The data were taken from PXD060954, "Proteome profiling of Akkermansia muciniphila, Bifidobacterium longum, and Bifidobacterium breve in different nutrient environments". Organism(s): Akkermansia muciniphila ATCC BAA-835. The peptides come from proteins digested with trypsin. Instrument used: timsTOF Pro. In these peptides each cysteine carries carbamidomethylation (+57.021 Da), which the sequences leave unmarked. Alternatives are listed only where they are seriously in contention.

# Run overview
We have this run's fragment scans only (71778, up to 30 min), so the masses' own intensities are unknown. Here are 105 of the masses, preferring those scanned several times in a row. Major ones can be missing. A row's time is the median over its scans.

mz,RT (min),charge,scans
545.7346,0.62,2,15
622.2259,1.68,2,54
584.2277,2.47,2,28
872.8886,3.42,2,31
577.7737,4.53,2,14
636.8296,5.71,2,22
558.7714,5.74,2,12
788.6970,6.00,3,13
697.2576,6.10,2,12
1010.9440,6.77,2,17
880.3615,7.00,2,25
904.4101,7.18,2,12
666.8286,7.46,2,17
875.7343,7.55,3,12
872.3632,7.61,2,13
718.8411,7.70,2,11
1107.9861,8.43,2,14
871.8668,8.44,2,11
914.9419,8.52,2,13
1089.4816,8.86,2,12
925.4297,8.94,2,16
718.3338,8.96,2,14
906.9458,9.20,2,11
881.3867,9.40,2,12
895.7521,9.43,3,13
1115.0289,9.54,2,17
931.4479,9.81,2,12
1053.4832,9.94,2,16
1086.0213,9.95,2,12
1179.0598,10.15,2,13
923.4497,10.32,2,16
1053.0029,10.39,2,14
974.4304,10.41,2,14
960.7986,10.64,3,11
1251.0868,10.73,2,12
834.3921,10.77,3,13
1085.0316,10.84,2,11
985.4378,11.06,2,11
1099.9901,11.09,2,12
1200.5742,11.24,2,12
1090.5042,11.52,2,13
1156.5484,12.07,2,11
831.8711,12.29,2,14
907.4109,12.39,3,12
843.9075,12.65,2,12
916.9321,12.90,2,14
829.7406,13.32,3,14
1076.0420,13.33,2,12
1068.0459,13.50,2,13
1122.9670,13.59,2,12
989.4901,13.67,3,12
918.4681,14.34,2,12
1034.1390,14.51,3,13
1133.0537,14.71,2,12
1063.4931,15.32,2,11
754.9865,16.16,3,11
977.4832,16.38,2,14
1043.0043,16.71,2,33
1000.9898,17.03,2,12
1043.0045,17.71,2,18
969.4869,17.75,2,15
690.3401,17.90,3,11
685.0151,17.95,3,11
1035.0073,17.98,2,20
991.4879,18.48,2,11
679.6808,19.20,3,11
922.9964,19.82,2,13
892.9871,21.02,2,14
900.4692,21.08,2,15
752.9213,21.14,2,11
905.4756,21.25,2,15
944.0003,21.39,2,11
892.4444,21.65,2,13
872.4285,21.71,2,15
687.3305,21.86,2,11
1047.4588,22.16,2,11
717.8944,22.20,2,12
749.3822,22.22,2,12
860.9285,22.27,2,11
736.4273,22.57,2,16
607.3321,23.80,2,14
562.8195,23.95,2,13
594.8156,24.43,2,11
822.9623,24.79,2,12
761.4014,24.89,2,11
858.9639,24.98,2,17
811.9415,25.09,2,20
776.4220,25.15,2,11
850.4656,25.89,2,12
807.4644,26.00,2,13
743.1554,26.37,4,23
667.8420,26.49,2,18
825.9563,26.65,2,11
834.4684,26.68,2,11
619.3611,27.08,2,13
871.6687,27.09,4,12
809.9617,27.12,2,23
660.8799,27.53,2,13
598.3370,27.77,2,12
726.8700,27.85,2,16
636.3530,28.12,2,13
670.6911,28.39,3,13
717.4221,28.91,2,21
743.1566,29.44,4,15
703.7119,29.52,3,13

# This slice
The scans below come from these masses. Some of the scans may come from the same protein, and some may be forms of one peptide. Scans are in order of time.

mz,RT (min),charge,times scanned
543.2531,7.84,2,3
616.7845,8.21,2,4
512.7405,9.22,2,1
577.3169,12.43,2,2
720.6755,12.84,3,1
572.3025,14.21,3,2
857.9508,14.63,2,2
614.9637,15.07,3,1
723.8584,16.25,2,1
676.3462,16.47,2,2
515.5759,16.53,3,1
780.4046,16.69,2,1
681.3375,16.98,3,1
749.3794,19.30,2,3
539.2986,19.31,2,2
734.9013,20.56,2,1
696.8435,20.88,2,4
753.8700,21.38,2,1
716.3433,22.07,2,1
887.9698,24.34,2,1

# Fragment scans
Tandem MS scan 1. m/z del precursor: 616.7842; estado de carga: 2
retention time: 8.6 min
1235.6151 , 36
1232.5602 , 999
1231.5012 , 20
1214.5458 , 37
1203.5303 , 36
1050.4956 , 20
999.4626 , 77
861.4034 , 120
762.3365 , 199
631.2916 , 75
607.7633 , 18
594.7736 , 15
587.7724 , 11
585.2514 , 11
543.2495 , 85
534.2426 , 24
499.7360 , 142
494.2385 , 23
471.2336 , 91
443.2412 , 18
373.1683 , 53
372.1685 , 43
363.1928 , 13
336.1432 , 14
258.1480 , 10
Proposed sequence: FSHVMHMTSR (high, 99%)
From: Anthranilate synthase (Amuc_1531, B2ULG5)
Marked peaks: 363.1928 = y3 | 372.1685 = b3 | 443.2412 = a4 | 471.2336 = b4 | 494.2385 = y4 | 499.7360 = y8^2+ | 534.2426 = y9-H2O^2+ | 543.2495 = y9^2+ | 631.2916 = y5 | 762.3365 = y6 | 861.4034 = y7 | 1232.5602 = prec

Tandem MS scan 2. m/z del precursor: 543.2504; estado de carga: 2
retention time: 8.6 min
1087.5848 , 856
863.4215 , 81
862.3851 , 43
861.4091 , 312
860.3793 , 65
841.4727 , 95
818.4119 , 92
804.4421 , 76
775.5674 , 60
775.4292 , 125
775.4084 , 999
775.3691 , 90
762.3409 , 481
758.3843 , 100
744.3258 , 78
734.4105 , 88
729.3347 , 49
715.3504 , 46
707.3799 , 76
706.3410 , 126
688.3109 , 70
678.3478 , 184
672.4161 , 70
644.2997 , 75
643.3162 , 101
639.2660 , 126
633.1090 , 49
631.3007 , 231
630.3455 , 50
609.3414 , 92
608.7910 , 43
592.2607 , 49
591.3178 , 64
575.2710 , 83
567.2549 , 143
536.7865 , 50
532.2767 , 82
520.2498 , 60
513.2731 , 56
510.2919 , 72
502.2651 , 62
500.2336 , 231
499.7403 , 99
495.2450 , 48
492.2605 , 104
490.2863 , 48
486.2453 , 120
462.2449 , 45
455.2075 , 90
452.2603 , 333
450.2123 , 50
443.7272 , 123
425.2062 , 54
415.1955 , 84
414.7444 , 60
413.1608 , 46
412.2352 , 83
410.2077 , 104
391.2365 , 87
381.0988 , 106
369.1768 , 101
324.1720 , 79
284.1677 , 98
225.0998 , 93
Compared with scan 1, the neutral mass is about 147.07 Da lighter. The peaks in common include that scan's y5, y6, y7 and y8^2+. Moved by the same mass: that scan's b3 to 225.0998 (b2 here), b4 to 324.1720 (b3 here).
Proposed sequence: SHVMHMTSR (high, 98%)
From: Anthranilate synthase (Amuc_1531, B2ULG5)
Marked peaks: 225.0998 = b2 | 324.1720 = b3 | 455.2075 = b4 | 499.7403 = y8^2+ | 592.2607 = b5 | 631.3007 = y5 | 744.3258 = y6-H2O | 762.3409 = y6 | 861.4091 = y7

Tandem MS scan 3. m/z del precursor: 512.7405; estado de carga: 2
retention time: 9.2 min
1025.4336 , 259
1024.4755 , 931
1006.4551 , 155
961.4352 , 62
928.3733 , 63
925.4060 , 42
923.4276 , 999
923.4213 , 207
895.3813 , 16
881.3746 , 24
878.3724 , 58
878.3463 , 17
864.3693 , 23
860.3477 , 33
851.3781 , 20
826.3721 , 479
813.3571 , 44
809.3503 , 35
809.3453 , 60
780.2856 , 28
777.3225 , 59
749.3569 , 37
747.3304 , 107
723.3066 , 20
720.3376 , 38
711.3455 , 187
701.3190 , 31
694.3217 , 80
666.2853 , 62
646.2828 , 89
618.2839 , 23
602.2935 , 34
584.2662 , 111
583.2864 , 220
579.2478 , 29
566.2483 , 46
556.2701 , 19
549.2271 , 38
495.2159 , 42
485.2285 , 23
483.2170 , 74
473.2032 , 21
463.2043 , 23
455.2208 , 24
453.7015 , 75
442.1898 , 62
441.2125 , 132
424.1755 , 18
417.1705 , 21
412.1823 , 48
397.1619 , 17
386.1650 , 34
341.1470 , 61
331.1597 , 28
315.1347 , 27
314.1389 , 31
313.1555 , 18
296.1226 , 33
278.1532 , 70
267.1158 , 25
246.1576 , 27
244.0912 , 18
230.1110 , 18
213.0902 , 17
Proposed sequence: TPDQAAYMK (high, 99%)
From: Anthranilate synthase (Amuc_1531, B2ULG5)
Marked peaks: 244.0912 = int(DQ) | 278.1532 = y2 | 296.1226 = b3-H2O | 314.1389 = b3 | 341.1470 = int(PDQ) | 386.1650 = int(DQAA) | 412.1823 = int(PDQA) | 424.1755 = b4-H2O | 441.2125 = y3 | 442.1898 = b4 | 453.7015 = y8-NH3^2+ | 483.2170 = int(PDQAA) | 495.2159 = b5-H2O | 556.2701 = a6 | 566.2483 = b6-H2O | 583.2864 = y5 | 584.2662 = b6 | 646.2828 = int(PDQAAY) | 694.3217 = y6-NH3 | 711.3455 = y6 | 747.3304 = b7 | 809.3503 = y7-NH3 | 826.3721 = y7 | 860.3477 = b8-H2O | 878.3724 = b8 | 923.4276 = y8 | 1024.4755 = prec

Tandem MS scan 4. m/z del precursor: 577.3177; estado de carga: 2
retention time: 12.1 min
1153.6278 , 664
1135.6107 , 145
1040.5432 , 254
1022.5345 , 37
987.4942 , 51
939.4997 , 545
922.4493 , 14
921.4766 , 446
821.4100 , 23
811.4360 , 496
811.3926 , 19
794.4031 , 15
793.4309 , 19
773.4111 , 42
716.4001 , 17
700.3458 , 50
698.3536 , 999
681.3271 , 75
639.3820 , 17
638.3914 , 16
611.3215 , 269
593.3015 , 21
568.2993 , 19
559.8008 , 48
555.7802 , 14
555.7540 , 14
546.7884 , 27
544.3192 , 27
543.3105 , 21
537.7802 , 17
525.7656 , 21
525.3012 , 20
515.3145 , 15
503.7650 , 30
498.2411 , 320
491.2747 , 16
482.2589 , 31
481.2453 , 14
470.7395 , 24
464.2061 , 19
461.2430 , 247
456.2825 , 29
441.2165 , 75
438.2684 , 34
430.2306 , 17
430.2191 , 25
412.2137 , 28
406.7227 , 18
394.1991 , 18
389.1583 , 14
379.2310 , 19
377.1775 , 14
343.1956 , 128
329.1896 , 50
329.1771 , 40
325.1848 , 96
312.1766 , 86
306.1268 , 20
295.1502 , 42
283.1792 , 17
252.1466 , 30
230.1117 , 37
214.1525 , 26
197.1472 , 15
Proposed sequence: LTQLSLGEHR (low, 60%); alternatively LTQISLGEHR (very low, 35%)
The I/L forms fit the peaks equally well.
From: Anthranilate synthase (Amuc_1531, B2ULG5)
Marked peaks under the best match: 230.1117 = int(TQ) | 295.1502 = y2-NH3 | 312.1766 = y2 | 325.1848 = b3-H2O | 343.1956 = b3 | 430.2306 = int(TQLS) | 438.2684 = b4-H2O | 441.2165 = y3 | 456.2825 = b4 | 461.2430 = y8-H2O^2+ | 498.2411 = y4 | 515.3145 = a5 | 525.3012 = b5-H2O | 543.3105 = b5 | 611.3215 = y5 | 638.3914 = b6-H2O | 681.3271 = y6-NH3 | 698.3536 = y6 | 793.4309 = y7-H2O | 794.4031 = y7-NH3 | 811.4360 = y7 | 921.4766 = y8-H2O | 939.4997 = y8 | 1022.5345 = y9-H2O | 1040.5432 = y9 | 1153.6278 = prec

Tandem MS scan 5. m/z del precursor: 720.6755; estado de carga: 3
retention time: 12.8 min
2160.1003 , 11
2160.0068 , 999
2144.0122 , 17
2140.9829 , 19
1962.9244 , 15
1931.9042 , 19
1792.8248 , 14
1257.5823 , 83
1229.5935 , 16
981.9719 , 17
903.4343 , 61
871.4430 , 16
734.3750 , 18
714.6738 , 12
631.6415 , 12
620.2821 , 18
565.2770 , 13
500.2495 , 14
Proposed sequence: DLSHAPLHGAEEPSVGEVCR (fairly high, 90%)
From: Anthranilate synthase (Amuc_1531, B2ULG5)
Marked peaks: 500.2495 = b10^2+ | 620.2821 = y5 | 714.6738 = prec-H2O^3+ | 734.3750 = b7 | 871.4430 = b8 | 903.4343 = y8 | 1229.5935 = a12 | 1257.5823 = b12 | 1931.9042 = y18 | 2160.0068 = prec

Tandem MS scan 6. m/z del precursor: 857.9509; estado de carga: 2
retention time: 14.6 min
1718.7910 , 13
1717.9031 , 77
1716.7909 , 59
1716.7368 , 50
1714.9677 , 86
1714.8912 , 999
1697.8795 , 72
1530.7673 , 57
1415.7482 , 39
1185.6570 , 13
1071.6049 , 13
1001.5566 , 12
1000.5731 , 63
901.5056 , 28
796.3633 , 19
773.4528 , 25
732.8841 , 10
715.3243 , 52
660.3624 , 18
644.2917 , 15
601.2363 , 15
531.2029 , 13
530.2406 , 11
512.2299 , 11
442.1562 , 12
Proposed sequence: AIDTENAVQLEDLKR (high, 99%)
From: ABC transporter permease (Amuc_0182, B2ULY2)
Marked peaks: 512.2299 = b5-H2O | 530.2406 = b5 | 644.2917 = b6 | 660.3624 = y5 | 715.3243 = b7 | 773.4528 = y6 | 901.5056 = y7 | 1000.5731 = y8 | 1071.6049 = y9 | 1185.6570 = y10 | 1415.7482 = y12 | 1530.7673 = y13 | 1714.8912 = prec

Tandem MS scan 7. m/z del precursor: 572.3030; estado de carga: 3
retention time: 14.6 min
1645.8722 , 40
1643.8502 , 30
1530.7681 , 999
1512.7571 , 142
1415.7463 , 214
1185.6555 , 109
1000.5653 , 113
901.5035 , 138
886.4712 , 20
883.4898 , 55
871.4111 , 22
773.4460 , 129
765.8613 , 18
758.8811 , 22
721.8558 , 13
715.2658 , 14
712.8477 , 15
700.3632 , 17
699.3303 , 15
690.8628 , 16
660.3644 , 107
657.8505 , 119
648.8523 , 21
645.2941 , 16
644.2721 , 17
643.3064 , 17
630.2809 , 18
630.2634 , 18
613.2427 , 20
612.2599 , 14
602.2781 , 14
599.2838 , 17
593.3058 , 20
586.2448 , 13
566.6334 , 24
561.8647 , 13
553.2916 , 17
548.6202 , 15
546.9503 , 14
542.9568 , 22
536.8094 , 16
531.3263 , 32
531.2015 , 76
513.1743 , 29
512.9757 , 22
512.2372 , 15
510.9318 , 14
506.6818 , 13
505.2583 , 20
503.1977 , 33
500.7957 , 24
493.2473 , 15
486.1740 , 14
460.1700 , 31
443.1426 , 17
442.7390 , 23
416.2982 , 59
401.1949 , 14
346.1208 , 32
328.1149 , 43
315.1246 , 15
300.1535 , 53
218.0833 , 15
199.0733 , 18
Same neutral mass as scan 6, in a different charge state and at about the same time. Shared peaks include scan 6's y5, y6, y7, y8, y10, y12 and y13.
Proposed sequence: AIDTENAVQLEDLKR (high, 99%)
From: ABC transporter permease (Amuc_0182, B2ULY2)
Marked peaks: 300.1535 = b3 | 328.1149 = int(DTE-H2O) | 346.1208 = int(DTE) | 401.1949 = b4 | 416.2982 = y3 | 442.7390 = y7-NH3^2+ | 500.7957 = y8^2+ | 512.2372 = b5-H2O | 531.3263 = y4 | 548.6202 = y14^3+ | 566.6334 = prec-NH3^3+ | 648.8523 = y11-H2O^2+ | 657.8505 = y11^2+ | 660.3644 = y5 | 773.4460 = y6 | 883.4898 = y7-H2O | 901.5035 = y7 | 1000.5653 = y8 | 1185.6555 = y10 | 1415.7463 = y12 | 1512.7571 = y13-H2O | 1530.7681 = y13 | 1643.8502 = y14

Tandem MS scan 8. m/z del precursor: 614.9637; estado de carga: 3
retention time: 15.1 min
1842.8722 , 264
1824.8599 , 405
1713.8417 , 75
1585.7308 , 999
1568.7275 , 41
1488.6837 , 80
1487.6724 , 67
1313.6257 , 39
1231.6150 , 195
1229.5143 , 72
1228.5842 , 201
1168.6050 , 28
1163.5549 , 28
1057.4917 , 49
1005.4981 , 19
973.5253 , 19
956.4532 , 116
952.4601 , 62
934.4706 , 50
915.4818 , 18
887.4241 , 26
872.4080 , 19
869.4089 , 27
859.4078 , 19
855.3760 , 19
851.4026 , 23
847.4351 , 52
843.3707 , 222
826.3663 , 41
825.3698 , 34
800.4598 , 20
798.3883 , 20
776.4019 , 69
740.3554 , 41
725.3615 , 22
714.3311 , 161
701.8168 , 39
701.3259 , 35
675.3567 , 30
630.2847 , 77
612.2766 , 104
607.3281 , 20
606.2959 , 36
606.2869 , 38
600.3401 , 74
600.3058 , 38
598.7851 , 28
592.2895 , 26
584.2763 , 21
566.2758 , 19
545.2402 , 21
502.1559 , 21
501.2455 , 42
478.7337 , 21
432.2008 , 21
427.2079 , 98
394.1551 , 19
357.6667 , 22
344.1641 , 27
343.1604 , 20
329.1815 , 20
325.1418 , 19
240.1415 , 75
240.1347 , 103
Proposed sequence: EKPSSAWTLETWHDR (high, 99%)
From: ABC transporter permease (Amuc_0182, B2ULY2)
Marked peaks: 240.1347 = b2-H2O | 343.1604 = int(PSSA) | 357.6667 = y5^2+ | 427.2079 = y3 | 478.7337 = y7^2+ | 600.3058 = b6 | 630.2847 = int(PSSAWT) | 701.3259 = y11^2+ | 714.3311 = y5 | 825.3698 = y6-H2O | 826.3663 = b14-NH3^2+ | 843.3707 = y6 | 869.4089 = b8-H2O | 887.4241 = b8 | 956.4532 = y7 | 1057.4917 = y8 | 1488.6837 = y12 | 1568.7275 = y13-NH3 | 1585.7308 = y13 | 1713.8417 = y14 | 1842.8722 = prec

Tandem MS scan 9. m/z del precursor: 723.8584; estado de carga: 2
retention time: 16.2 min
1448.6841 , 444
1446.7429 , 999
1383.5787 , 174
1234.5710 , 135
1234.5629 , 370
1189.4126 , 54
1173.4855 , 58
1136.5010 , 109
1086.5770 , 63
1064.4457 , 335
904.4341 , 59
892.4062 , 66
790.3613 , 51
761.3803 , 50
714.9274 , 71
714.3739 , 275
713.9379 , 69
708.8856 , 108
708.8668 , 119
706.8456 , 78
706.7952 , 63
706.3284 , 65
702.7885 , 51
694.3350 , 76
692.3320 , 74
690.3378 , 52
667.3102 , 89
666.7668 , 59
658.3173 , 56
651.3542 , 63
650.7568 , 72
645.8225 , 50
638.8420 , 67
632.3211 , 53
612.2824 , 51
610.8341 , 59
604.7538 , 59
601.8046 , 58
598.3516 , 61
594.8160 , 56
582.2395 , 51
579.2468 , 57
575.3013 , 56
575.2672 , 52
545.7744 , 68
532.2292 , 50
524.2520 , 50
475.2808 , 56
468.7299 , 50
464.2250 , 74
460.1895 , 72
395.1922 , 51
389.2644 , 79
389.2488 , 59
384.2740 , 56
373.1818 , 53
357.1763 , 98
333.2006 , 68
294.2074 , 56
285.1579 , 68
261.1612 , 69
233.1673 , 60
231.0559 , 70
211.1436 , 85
Proposed sequence: LVVAGDAELDMGEK (high, 99%)
From: ABC transporter permease (Amuc_0182, B2ULY2)
Marked peaks: 464.2250 = y4 | 579.2468 = y5 | 658.3173 = y13-H2O^2+ | 667.3102 = y13^2+ | 692.3320 = y6 | 892.4062 = y8 | 1064.4457 = y10 | 1234.5629 = y12

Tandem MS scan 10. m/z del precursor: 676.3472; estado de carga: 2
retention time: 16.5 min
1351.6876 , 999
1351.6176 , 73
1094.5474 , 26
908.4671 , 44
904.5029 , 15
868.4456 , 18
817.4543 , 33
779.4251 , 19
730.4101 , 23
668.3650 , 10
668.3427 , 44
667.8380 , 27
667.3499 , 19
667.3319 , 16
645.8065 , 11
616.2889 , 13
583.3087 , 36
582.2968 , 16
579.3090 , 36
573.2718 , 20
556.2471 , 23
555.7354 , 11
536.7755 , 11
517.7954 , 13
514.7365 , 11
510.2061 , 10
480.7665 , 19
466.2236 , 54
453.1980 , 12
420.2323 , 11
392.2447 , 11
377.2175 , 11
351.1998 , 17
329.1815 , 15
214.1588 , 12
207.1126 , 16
Proposed sequence: KEWETVLN(deam)GFK (high, 98%)
From: ABC transporter permease (Amuc_0182, B2ULY2)
Marked peaks: 351.1998 = y3 | 466.2236 = y4 | 573.2718 = b4 | 579.3090 = y5 | 667.3319 = prec-H2O^2+ | 667.8380 = prec-NH3^2+ | 668.3427 = prec-NH3^2+ iso1 | 779.4251 = y7 | 868.4456 = b7-H2O | 908.4671 = y8 | 1094.5474 = y9 | 1351.6876 = prec

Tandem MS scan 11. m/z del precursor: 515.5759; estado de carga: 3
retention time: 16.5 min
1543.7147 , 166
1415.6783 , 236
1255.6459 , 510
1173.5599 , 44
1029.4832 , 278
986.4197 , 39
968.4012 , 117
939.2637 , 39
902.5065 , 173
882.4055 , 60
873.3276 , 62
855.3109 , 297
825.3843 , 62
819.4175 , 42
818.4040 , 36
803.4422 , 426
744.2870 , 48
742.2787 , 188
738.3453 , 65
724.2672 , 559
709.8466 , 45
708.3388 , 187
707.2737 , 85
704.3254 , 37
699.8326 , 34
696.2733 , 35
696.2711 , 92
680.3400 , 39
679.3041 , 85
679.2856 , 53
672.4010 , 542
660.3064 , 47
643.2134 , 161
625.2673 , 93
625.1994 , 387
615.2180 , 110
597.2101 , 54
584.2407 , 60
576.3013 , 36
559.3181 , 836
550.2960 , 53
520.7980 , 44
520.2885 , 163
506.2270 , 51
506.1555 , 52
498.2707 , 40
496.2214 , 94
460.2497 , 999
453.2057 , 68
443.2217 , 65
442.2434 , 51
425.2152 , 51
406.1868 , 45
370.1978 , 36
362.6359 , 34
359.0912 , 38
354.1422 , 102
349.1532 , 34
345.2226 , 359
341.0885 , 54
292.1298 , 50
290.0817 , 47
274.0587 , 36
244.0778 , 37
Proposed sequence: ECSEHVMLVDLGR (high, 99%)
From: Anthranilate synthase (Amuc_1531, B2ULG5)
Marked peaks: 290.0817 = b2 | 345.2226 = y3 | 354.1422 = int(SEH) | 362.6359 = b6-H2O^2+ | 442.2434 = y4-H2O | 443.2217 = y4-NH3 | 453.2057 = int(SEHV) | 460.2497 = y4 | 506.1555 = b4 | 520.2885 = y9^2+ | 559.3181 = y5 | 576.3013 = y10-NH3^2+ | 615.2180 = a5 | 625.1994 = b5-H2O | 643.2134 = b5 | 672.4010 = y6 | 699.8326 = y12-NH3^2+ | 708.3388 = y12^2+ | 724.2672 = b6-H2O | 742.2787 = b6 | 803.4422 = y7 | 855.3109 = b7-H2O | 873.3276 = b7 | 902.5065 = y8 | 968.4012 = b8-H2O | 986.4197 = b8 | 1255.6459 = y11 | 1415.6783 = y12
Likely co-fragmented peptide: FGSLEAM(ox)MK, 2+, precursor 515.24. Ions: 292.1298 = b3 | 496.2214 = y4 | 625.2673 = y5 | 825.3843 = y7 | 882.4055 = y8

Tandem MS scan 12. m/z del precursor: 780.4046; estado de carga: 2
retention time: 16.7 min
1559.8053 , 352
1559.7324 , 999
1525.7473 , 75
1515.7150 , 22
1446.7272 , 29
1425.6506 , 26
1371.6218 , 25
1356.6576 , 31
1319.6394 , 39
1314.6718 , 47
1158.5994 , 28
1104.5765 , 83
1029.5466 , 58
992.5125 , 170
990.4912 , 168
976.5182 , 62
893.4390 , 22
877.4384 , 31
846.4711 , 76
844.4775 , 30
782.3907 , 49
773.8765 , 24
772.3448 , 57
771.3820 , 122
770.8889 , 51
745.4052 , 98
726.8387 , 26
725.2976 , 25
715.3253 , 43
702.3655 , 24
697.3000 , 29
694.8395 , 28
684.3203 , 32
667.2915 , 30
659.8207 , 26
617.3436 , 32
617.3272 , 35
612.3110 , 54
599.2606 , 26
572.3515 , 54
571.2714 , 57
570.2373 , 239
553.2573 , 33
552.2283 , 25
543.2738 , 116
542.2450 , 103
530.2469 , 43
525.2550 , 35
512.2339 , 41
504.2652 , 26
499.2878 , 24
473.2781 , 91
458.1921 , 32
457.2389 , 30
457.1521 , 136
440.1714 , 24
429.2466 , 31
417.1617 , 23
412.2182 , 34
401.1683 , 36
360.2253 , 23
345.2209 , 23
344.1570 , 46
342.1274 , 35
Proposed sequence: AIDTENAVQLEDLK at M+1 (fairly high, 90%)
From: ABC transporter permease (Amuc_0182, B2ULY2)
Marked peaks: 504.2652 = y4 | 512.2339 = b5-H2O | 530.2469 = b5 | 617.3436 = y5 | 715.3253 = b7 | 745.4052 = y6 | 770.8889 = prec-H2O^2+ | 771.3820 = prec-NH3^2+ | 844.4775 = y7 | 1029.5466 = y9 | 1158.5994 = y10 | 1356.6576 = y12-H2O

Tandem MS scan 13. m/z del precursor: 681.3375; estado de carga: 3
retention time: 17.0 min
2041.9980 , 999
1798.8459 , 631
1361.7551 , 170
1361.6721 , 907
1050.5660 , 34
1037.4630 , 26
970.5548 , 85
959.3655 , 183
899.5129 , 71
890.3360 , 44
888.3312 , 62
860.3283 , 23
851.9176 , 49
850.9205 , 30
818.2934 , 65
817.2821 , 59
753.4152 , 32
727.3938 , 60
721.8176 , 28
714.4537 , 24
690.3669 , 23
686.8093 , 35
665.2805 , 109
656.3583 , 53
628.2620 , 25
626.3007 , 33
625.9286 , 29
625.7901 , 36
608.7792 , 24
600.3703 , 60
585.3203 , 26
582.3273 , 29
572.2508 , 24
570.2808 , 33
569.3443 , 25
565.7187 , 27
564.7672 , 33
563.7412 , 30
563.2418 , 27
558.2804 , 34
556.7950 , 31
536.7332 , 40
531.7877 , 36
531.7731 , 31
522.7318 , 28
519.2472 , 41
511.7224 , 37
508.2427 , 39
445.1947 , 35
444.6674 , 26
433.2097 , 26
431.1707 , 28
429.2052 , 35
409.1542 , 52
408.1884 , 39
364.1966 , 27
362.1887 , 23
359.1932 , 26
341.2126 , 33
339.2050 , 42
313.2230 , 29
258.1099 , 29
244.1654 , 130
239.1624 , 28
Proposed sequence: GRDDEEDAALAADLLKDPK (high, 99%)
From: Anthranilate synthase (Amuc_1531, B2ULG5)
Marked peaks: 244.1654 = y2 | 258.1099 = int(DAA) | 359.1932 = y3 | 409.1542 = b7^2+ | 444.6674 = b8^2+ | 536.7332 = b10^2+ | 563.2418 = b11-H2O^2+ | 563.7412 = b11-NH3^2+ | 572.2508 = b11^2+ | 600.3703 = y5 | 665.2805 = b13^2+ | 721.8176 = b14^2+ | 817.2821 = b7 | 888.3312 = b8 | 899.5129 = y8 | 959.3655 = b9 | 970.5548 = y9 | 1798.8459 = b17 | 2041.9980 = prec

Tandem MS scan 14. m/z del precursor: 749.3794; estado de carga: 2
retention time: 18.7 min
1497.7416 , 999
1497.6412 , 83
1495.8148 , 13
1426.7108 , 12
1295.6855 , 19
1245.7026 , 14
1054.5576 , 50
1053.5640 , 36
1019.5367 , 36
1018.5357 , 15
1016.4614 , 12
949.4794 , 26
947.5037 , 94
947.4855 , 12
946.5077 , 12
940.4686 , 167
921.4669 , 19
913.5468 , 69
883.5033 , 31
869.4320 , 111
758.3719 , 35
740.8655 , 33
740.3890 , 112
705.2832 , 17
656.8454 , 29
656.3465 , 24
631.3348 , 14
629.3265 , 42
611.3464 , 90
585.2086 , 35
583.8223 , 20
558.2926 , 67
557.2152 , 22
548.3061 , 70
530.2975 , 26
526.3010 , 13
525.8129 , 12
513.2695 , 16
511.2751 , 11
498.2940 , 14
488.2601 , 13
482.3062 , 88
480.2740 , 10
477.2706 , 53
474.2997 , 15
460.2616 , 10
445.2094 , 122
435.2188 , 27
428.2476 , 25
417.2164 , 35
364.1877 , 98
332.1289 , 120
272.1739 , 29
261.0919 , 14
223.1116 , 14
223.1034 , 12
Proposed sequence: AMEILAEEEPLPR (high, 99%)
From: Anthranilate synthase (Amuc_1531, B2ULG5)
Marked peaks: 272.1739 = y2 | 332.1289 = b3 | 417.2164 = a4 | 435.2188 = y7^2+ | 445.2094 = b4 | 482.3062 = y4 | 530.2975 = a5 | 558.2926 = b5 | 583.8223 = y10^2+ | 611.3464 = y5 | 629.3265 = b6 | 740.3890 = y6 | 740.8655 = prec-NH3^2+ | 758.3719 = b7 | 869.4320 = y7 | 940.4686 = y8 | 1016.4614 = b9 | 1053.5640 = y9 | 1295.6855 = y11 | 1426.7108 = y12

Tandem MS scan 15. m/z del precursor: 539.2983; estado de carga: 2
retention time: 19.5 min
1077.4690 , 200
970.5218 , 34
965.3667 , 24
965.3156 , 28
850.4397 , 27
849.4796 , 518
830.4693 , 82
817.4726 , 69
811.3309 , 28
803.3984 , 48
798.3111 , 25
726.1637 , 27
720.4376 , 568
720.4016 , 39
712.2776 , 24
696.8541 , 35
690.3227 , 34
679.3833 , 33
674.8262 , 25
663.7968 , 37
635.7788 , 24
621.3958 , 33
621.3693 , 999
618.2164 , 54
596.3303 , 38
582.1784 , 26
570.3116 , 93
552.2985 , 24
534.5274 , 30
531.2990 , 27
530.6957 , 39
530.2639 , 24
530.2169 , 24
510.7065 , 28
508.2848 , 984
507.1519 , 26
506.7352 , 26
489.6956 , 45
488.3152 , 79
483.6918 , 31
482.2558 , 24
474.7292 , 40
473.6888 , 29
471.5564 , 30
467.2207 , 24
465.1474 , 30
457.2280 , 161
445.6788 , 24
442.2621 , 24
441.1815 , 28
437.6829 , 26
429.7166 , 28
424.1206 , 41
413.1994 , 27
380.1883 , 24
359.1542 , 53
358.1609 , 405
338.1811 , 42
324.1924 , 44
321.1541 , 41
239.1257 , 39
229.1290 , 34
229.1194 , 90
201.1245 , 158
Proposed sequence: DLEVIGIYR (high, 99%)
From: ABC transporter permease (Amuc_0182, B2ULY2)
Marked peaks: 201.1245 = a2 | 229.1194 = b2 | 321.1541 = y2-NH3 | 338.1811 = y2 | 358.1609 = b3 | 457.2280 = b4 | 508.2848 = y4 | 552.2985 = b5-H2O | 570.3116 = b5 | 621.3693 = y5 | 720.4376 = y6 | 849.4796 = y7

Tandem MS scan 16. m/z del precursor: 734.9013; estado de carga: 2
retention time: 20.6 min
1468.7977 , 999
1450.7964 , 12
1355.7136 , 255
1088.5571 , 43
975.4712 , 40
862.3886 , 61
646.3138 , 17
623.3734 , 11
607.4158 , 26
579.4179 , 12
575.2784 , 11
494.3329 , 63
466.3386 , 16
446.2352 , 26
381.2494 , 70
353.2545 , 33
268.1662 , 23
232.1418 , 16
Proposed sequence: IPGLLLESAEVDGR (high, 99%)
From: Anthranilate synthase (Amuc_1531, B2ULG5)
Marked peaks: 232.1418 = y2 | 268.1662 = b3 | 353.2545 = a4 | 381.2494 = b4 | 446.2352 = y4 | 466.3386 = a5 | 494.3329 = b5 | 575.2784 = y5 | 579.4179 = a6 | 607.4158 = b6 | 623.3734 = int(PGLLLE) | 646.3138 = y6 | 862.3886 = y8 | 975.4712 = y9 | 1088.5571 = y10 | 1355.7136 = y13 | 1468.7977 = prec

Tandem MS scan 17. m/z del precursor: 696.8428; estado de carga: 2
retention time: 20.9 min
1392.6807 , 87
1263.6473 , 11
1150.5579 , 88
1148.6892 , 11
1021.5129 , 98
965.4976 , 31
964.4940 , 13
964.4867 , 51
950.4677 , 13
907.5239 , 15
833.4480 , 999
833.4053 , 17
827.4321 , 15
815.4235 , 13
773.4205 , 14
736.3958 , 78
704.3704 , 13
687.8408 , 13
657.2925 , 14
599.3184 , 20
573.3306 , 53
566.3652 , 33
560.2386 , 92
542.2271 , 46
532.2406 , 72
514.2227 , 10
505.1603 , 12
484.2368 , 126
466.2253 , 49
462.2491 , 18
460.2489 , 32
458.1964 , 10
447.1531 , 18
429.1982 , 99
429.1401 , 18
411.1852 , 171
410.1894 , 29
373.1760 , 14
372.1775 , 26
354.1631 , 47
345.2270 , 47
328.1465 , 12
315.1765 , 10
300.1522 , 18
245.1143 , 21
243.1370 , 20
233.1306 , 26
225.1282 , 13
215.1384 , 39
Proposed sequence: ELEGMPYLDGLR (high, 99%)
From: Anthranilate synthase (Amuc_1531, B2ULG5)
Marked peaks: 215.1384 = a2 | 243.1370 = b2 | 345.2270 = y3 | 354.1631 = b3-H2O | 372.1775 = b3 | 411.1852 = b4-H2O | 429.1982 = b4 | 460.2489 = y4 | 532.2406 = a5 | 542.2271 = b5-H2O | 560.2386 = b5 | 573.3306 = y5 | 657.2925 = b6 | 687.8408 = prec-H2O^2+ | 736.3958 = y6 | 833.4480 = y7 | 964.4940 = y8 | 1021.5129 = y9 | 1150.5579 = y10 | 1263.6473 = y11 | 1392.6807 = prec

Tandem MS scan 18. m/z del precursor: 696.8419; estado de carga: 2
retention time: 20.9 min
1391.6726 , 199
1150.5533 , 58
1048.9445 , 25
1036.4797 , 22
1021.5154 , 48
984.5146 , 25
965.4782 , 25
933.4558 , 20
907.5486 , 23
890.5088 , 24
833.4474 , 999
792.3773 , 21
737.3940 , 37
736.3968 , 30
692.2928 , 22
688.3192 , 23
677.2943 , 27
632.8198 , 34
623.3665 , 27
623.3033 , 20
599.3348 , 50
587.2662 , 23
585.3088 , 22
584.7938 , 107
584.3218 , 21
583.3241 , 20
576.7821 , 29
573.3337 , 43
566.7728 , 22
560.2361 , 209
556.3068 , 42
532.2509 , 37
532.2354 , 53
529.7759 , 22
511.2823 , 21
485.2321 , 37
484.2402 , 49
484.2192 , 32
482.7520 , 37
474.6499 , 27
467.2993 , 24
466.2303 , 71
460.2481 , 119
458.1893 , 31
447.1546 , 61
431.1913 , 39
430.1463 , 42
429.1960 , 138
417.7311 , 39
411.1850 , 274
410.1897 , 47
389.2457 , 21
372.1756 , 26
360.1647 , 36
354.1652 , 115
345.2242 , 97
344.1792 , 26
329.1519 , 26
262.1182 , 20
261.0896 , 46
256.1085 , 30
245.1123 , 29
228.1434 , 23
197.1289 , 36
The same precursor as scan 17 and at about the same time. The peaks in common include that scan's b5, y3, y4, y5, y6, y7, y9 and y10.
Proposed sequence: ELEGMPYLDGLR (high, 99%)
From: Anthranilate synthase (Amuc_1531, B2ULG5)
Marked peaks: 344.1792 = a3 | 345.2242 = y3 | 354.1652 = b3-H2O | 372.1756 = b3 | 411.1850 = b4-H2O | 429.1960 = b4 | 431.1913 = int(LEGM) | 460.2481 = y4 | 482.7520 = y8^2+ | 556.3068 = y5-NH3 | 560.2361 = b5 | 566.7728 = y10-H2O^2+ | 573.3337 = y5 | 736.3968 = y6 | 833.4474 = y7 | 1021.5154 = y9 | 1150.5533 = y10

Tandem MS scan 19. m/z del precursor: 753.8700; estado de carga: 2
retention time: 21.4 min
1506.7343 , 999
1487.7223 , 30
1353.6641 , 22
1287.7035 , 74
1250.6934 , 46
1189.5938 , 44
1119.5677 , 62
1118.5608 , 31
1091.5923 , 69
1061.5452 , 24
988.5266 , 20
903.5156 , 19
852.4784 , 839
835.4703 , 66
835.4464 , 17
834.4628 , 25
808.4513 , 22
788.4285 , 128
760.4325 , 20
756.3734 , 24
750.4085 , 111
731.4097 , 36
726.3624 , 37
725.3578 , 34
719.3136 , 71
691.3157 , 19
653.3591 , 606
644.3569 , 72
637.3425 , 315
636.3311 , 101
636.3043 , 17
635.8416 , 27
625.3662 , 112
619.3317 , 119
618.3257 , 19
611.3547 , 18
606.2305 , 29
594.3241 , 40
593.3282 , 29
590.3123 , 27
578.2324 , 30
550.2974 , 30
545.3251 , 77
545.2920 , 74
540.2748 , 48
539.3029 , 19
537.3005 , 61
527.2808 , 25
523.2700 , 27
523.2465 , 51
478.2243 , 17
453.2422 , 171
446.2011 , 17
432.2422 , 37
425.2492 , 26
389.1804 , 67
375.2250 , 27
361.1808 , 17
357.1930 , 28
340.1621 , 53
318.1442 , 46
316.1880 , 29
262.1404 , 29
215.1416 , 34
Proposed sequence: GPYAGCIGWLGLDK (fairly high, 90%)
From: Anthranilate synthase (Amuc_1531, B2ULG5)
Marked peaks: 262.1404 = y2 | 318.1442 = b3 | 375.2250 = y3 | 389.1804 = b4 | 432.2422 = y4 | 446.2011 = b5 | 545.3251 = y5 | 578.2324 = a6 | 606.2305 = b6 | 691.3157 = a7 | 719.3136 = b7 | 725.3578 = y13^2+ | 731.4097 = y6 | 788.4285 = y7 | 1061.5452 = y9 | 1118.5608 = y10 | 1189.5938 = y11 | 1506.7343 = prec

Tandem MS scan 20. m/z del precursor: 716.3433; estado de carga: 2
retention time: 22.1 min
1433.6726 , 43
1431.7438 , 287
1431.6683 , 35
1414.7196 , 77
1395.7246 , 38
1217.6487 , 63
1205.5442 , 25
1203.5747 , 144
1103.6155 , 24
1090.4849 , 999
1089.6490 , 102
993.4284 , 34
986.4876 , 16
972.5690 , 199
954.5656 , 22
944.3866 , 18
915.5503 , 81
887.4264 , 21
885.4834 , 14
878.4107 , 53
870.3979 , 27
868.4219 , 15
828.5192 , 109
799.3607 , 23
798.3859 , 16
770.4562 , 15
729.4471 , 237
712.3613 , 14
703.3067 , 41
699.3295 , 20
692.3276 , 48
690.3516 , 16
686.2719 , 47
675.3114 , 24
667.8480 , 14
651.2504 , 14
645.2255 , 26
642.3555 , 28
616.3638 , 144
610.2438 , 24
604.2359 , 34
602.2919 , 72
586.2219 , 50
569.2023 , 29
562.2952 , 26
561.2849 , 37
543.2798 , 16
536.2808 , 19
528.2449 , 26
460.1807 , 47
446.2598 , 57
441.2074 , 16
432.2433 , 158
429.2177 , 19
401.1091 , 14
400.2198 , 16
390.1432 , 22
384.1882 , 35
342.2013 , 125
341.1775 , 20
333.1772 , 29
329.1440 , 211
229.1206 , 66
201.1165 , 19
Proposed sequence: EVIPDWMDLGEK (high, 99%)
From: ABC transporter permease (Amuc_0182, B2ULY2)
Marked peaks: 229.1206 = b2 | 333.1772 = y3 | 342.2013 = b3 | 446.2598 = y4 | 536.2808 = b5-H2O | 543.2798 = y5-H2O | 561.2849 = y5 | 602.2919 = y10^2+ | 675.3114 = y6-NH3 | 692.3276 = y6 | 878.4107 = y7 | 993.4284 = y8 | 1090.4849 = y9 | 1203.5747 = y10
Likely co-fragmented peptide: VDNMGSVIAIVEGK, 2+, precursor 716.38. Ions: 329.1440 = b3 | 432.2433 = y4 | 604.2359 = b6 | 616.3638 = y6 | 703.3067 = b7 | 729.4471 = y7 | 828.5192 = y8 | 887.4264 = b9 | 915.5503 = y9 | 972.5690 = y10 | 1103.6155 = y11 | 1217.6487 = y12

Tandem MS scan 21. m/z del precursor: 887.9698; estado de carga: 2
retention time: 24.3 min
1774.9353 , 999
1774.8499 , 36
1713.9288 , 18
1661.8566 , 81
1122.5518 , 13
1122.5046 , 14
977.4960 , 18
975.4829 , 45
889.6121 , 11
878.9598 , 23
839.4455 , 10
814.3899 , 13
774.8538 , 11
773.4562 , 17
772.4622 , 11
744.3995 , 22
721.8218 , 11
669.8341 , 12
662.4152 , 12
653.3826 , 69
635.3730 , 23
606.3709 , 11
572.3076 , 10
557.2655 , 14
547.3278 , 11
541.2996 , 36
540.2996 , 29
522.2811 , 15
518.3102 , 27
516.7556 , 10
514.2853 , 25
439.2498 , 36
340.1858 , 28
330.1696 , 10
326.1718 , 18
Proposed sequence: LPEVTLFGSSPELMVR (high, 99%)
From: Anthranilate synthase (Amuc_1531, B2ULG5)
Marked peaks: 326.1718 = int(PEV) | 340.1858 = b3 | 439.2498 = b4 | 518.3102 = y4 | 522.2811 = b5-H2O | 540.2996 = b5 | 635.3730 = b6-H2O | 653.3826 = b6 | 744.3995 = y6 | 839.4455 = b8-H2O | 878.9598 = prec-H2O^2+ | 975.4829 = y9 | 1122.5518 = y10 | 1661.8566 = y15 | 1774.9353 = prec

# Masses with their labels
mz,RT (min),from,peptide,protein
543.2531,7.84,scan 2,SHVMHMTSR,Anthranilate synthase (B2ULG5)
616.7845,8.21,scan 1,FSHVMHMTSR,Anthranilate synthase (B2ULG5)
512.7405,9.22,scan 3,TPDQAAYMK,Anthranilate synthase (B2ULG5)
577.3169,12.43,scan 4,LTQLSLGEHR (I or L uncertain),Anthranilate synthase (B2ULG5)
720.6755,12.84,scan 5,DLSHAPLHGAEEPSVGEVCR,Anthranilate synthase (B2ULG5)
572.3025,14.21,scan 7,AIDTENAVQLEDLKR,ABC transporter permease (B2ULY2)
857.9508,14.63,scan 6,AIDTENAVQLEDLKR,ABC transporter permease (B2ULY2)
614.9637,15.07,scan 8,EKPSSAWTLETWHDR,ABC transporter permease (B2ULY2)
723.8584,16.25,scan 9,LVVAGDAELDMGEK,ABC transporter permease (B2ULY2)
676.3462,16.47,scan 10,KEWETVLN(deam)GFK,ABC transporter permease (B2ULY2)
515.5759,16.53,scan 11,ECSEHVMLVDLGR,Anthranilate synthase (B2ULG5)
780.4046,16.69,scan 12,AIDTENAVQLEDLK at M+1,ABC transporter permease (B2ULY2)
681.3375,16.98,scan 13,GRDDEEDAALAADLLKDPK,Anthranilate synthase (B2ULG5)
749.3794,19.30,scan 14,AMEILAEEEPLPR,Anthranilate synthase (B2ULG5)
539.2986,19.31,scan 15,DLEVIGIYR,ABC transporter permease (B2ULY2)
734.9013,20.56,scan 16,IPGLLLESAEVDGR,Anthranilate synthase (B2ULG5)
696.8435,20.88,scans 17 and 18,ELEGMPYLDGLR,Anthranilate synthase (B2ULG5)
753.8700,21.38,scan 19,GPYAGCIGWLGLDK,Anthranilate synthase (B2ULG5)
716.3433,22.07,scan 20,EVIPDWMDLGEK,ABC transporter permease (B2ULY2)
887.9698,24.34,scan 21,LPEVTLFGSSPELMVR,Anthranilate synthase (B2ULG5)

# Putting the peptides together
- Scans 1, 2, 3, 4, 5, 11, 13, 14, 16, 17, 18, 19 and 21: 12 peptides of Anthranilate synthase (Amuc_1531, B2ULG5). These scans cover residues 30-43, 79-90, 157-195, 247-262, 280-311, 334-343 and 375-401 of its 463 residues.
- Scans 6, 7, 8, 9, 10, 12, 15 and 20: 7 peptides of ABC transporter permease (Amuc_0182, B2ULY2). These scans cover residues 80-91, 124-152, 275-285, 308-316 and 371-385 of its 541 residues.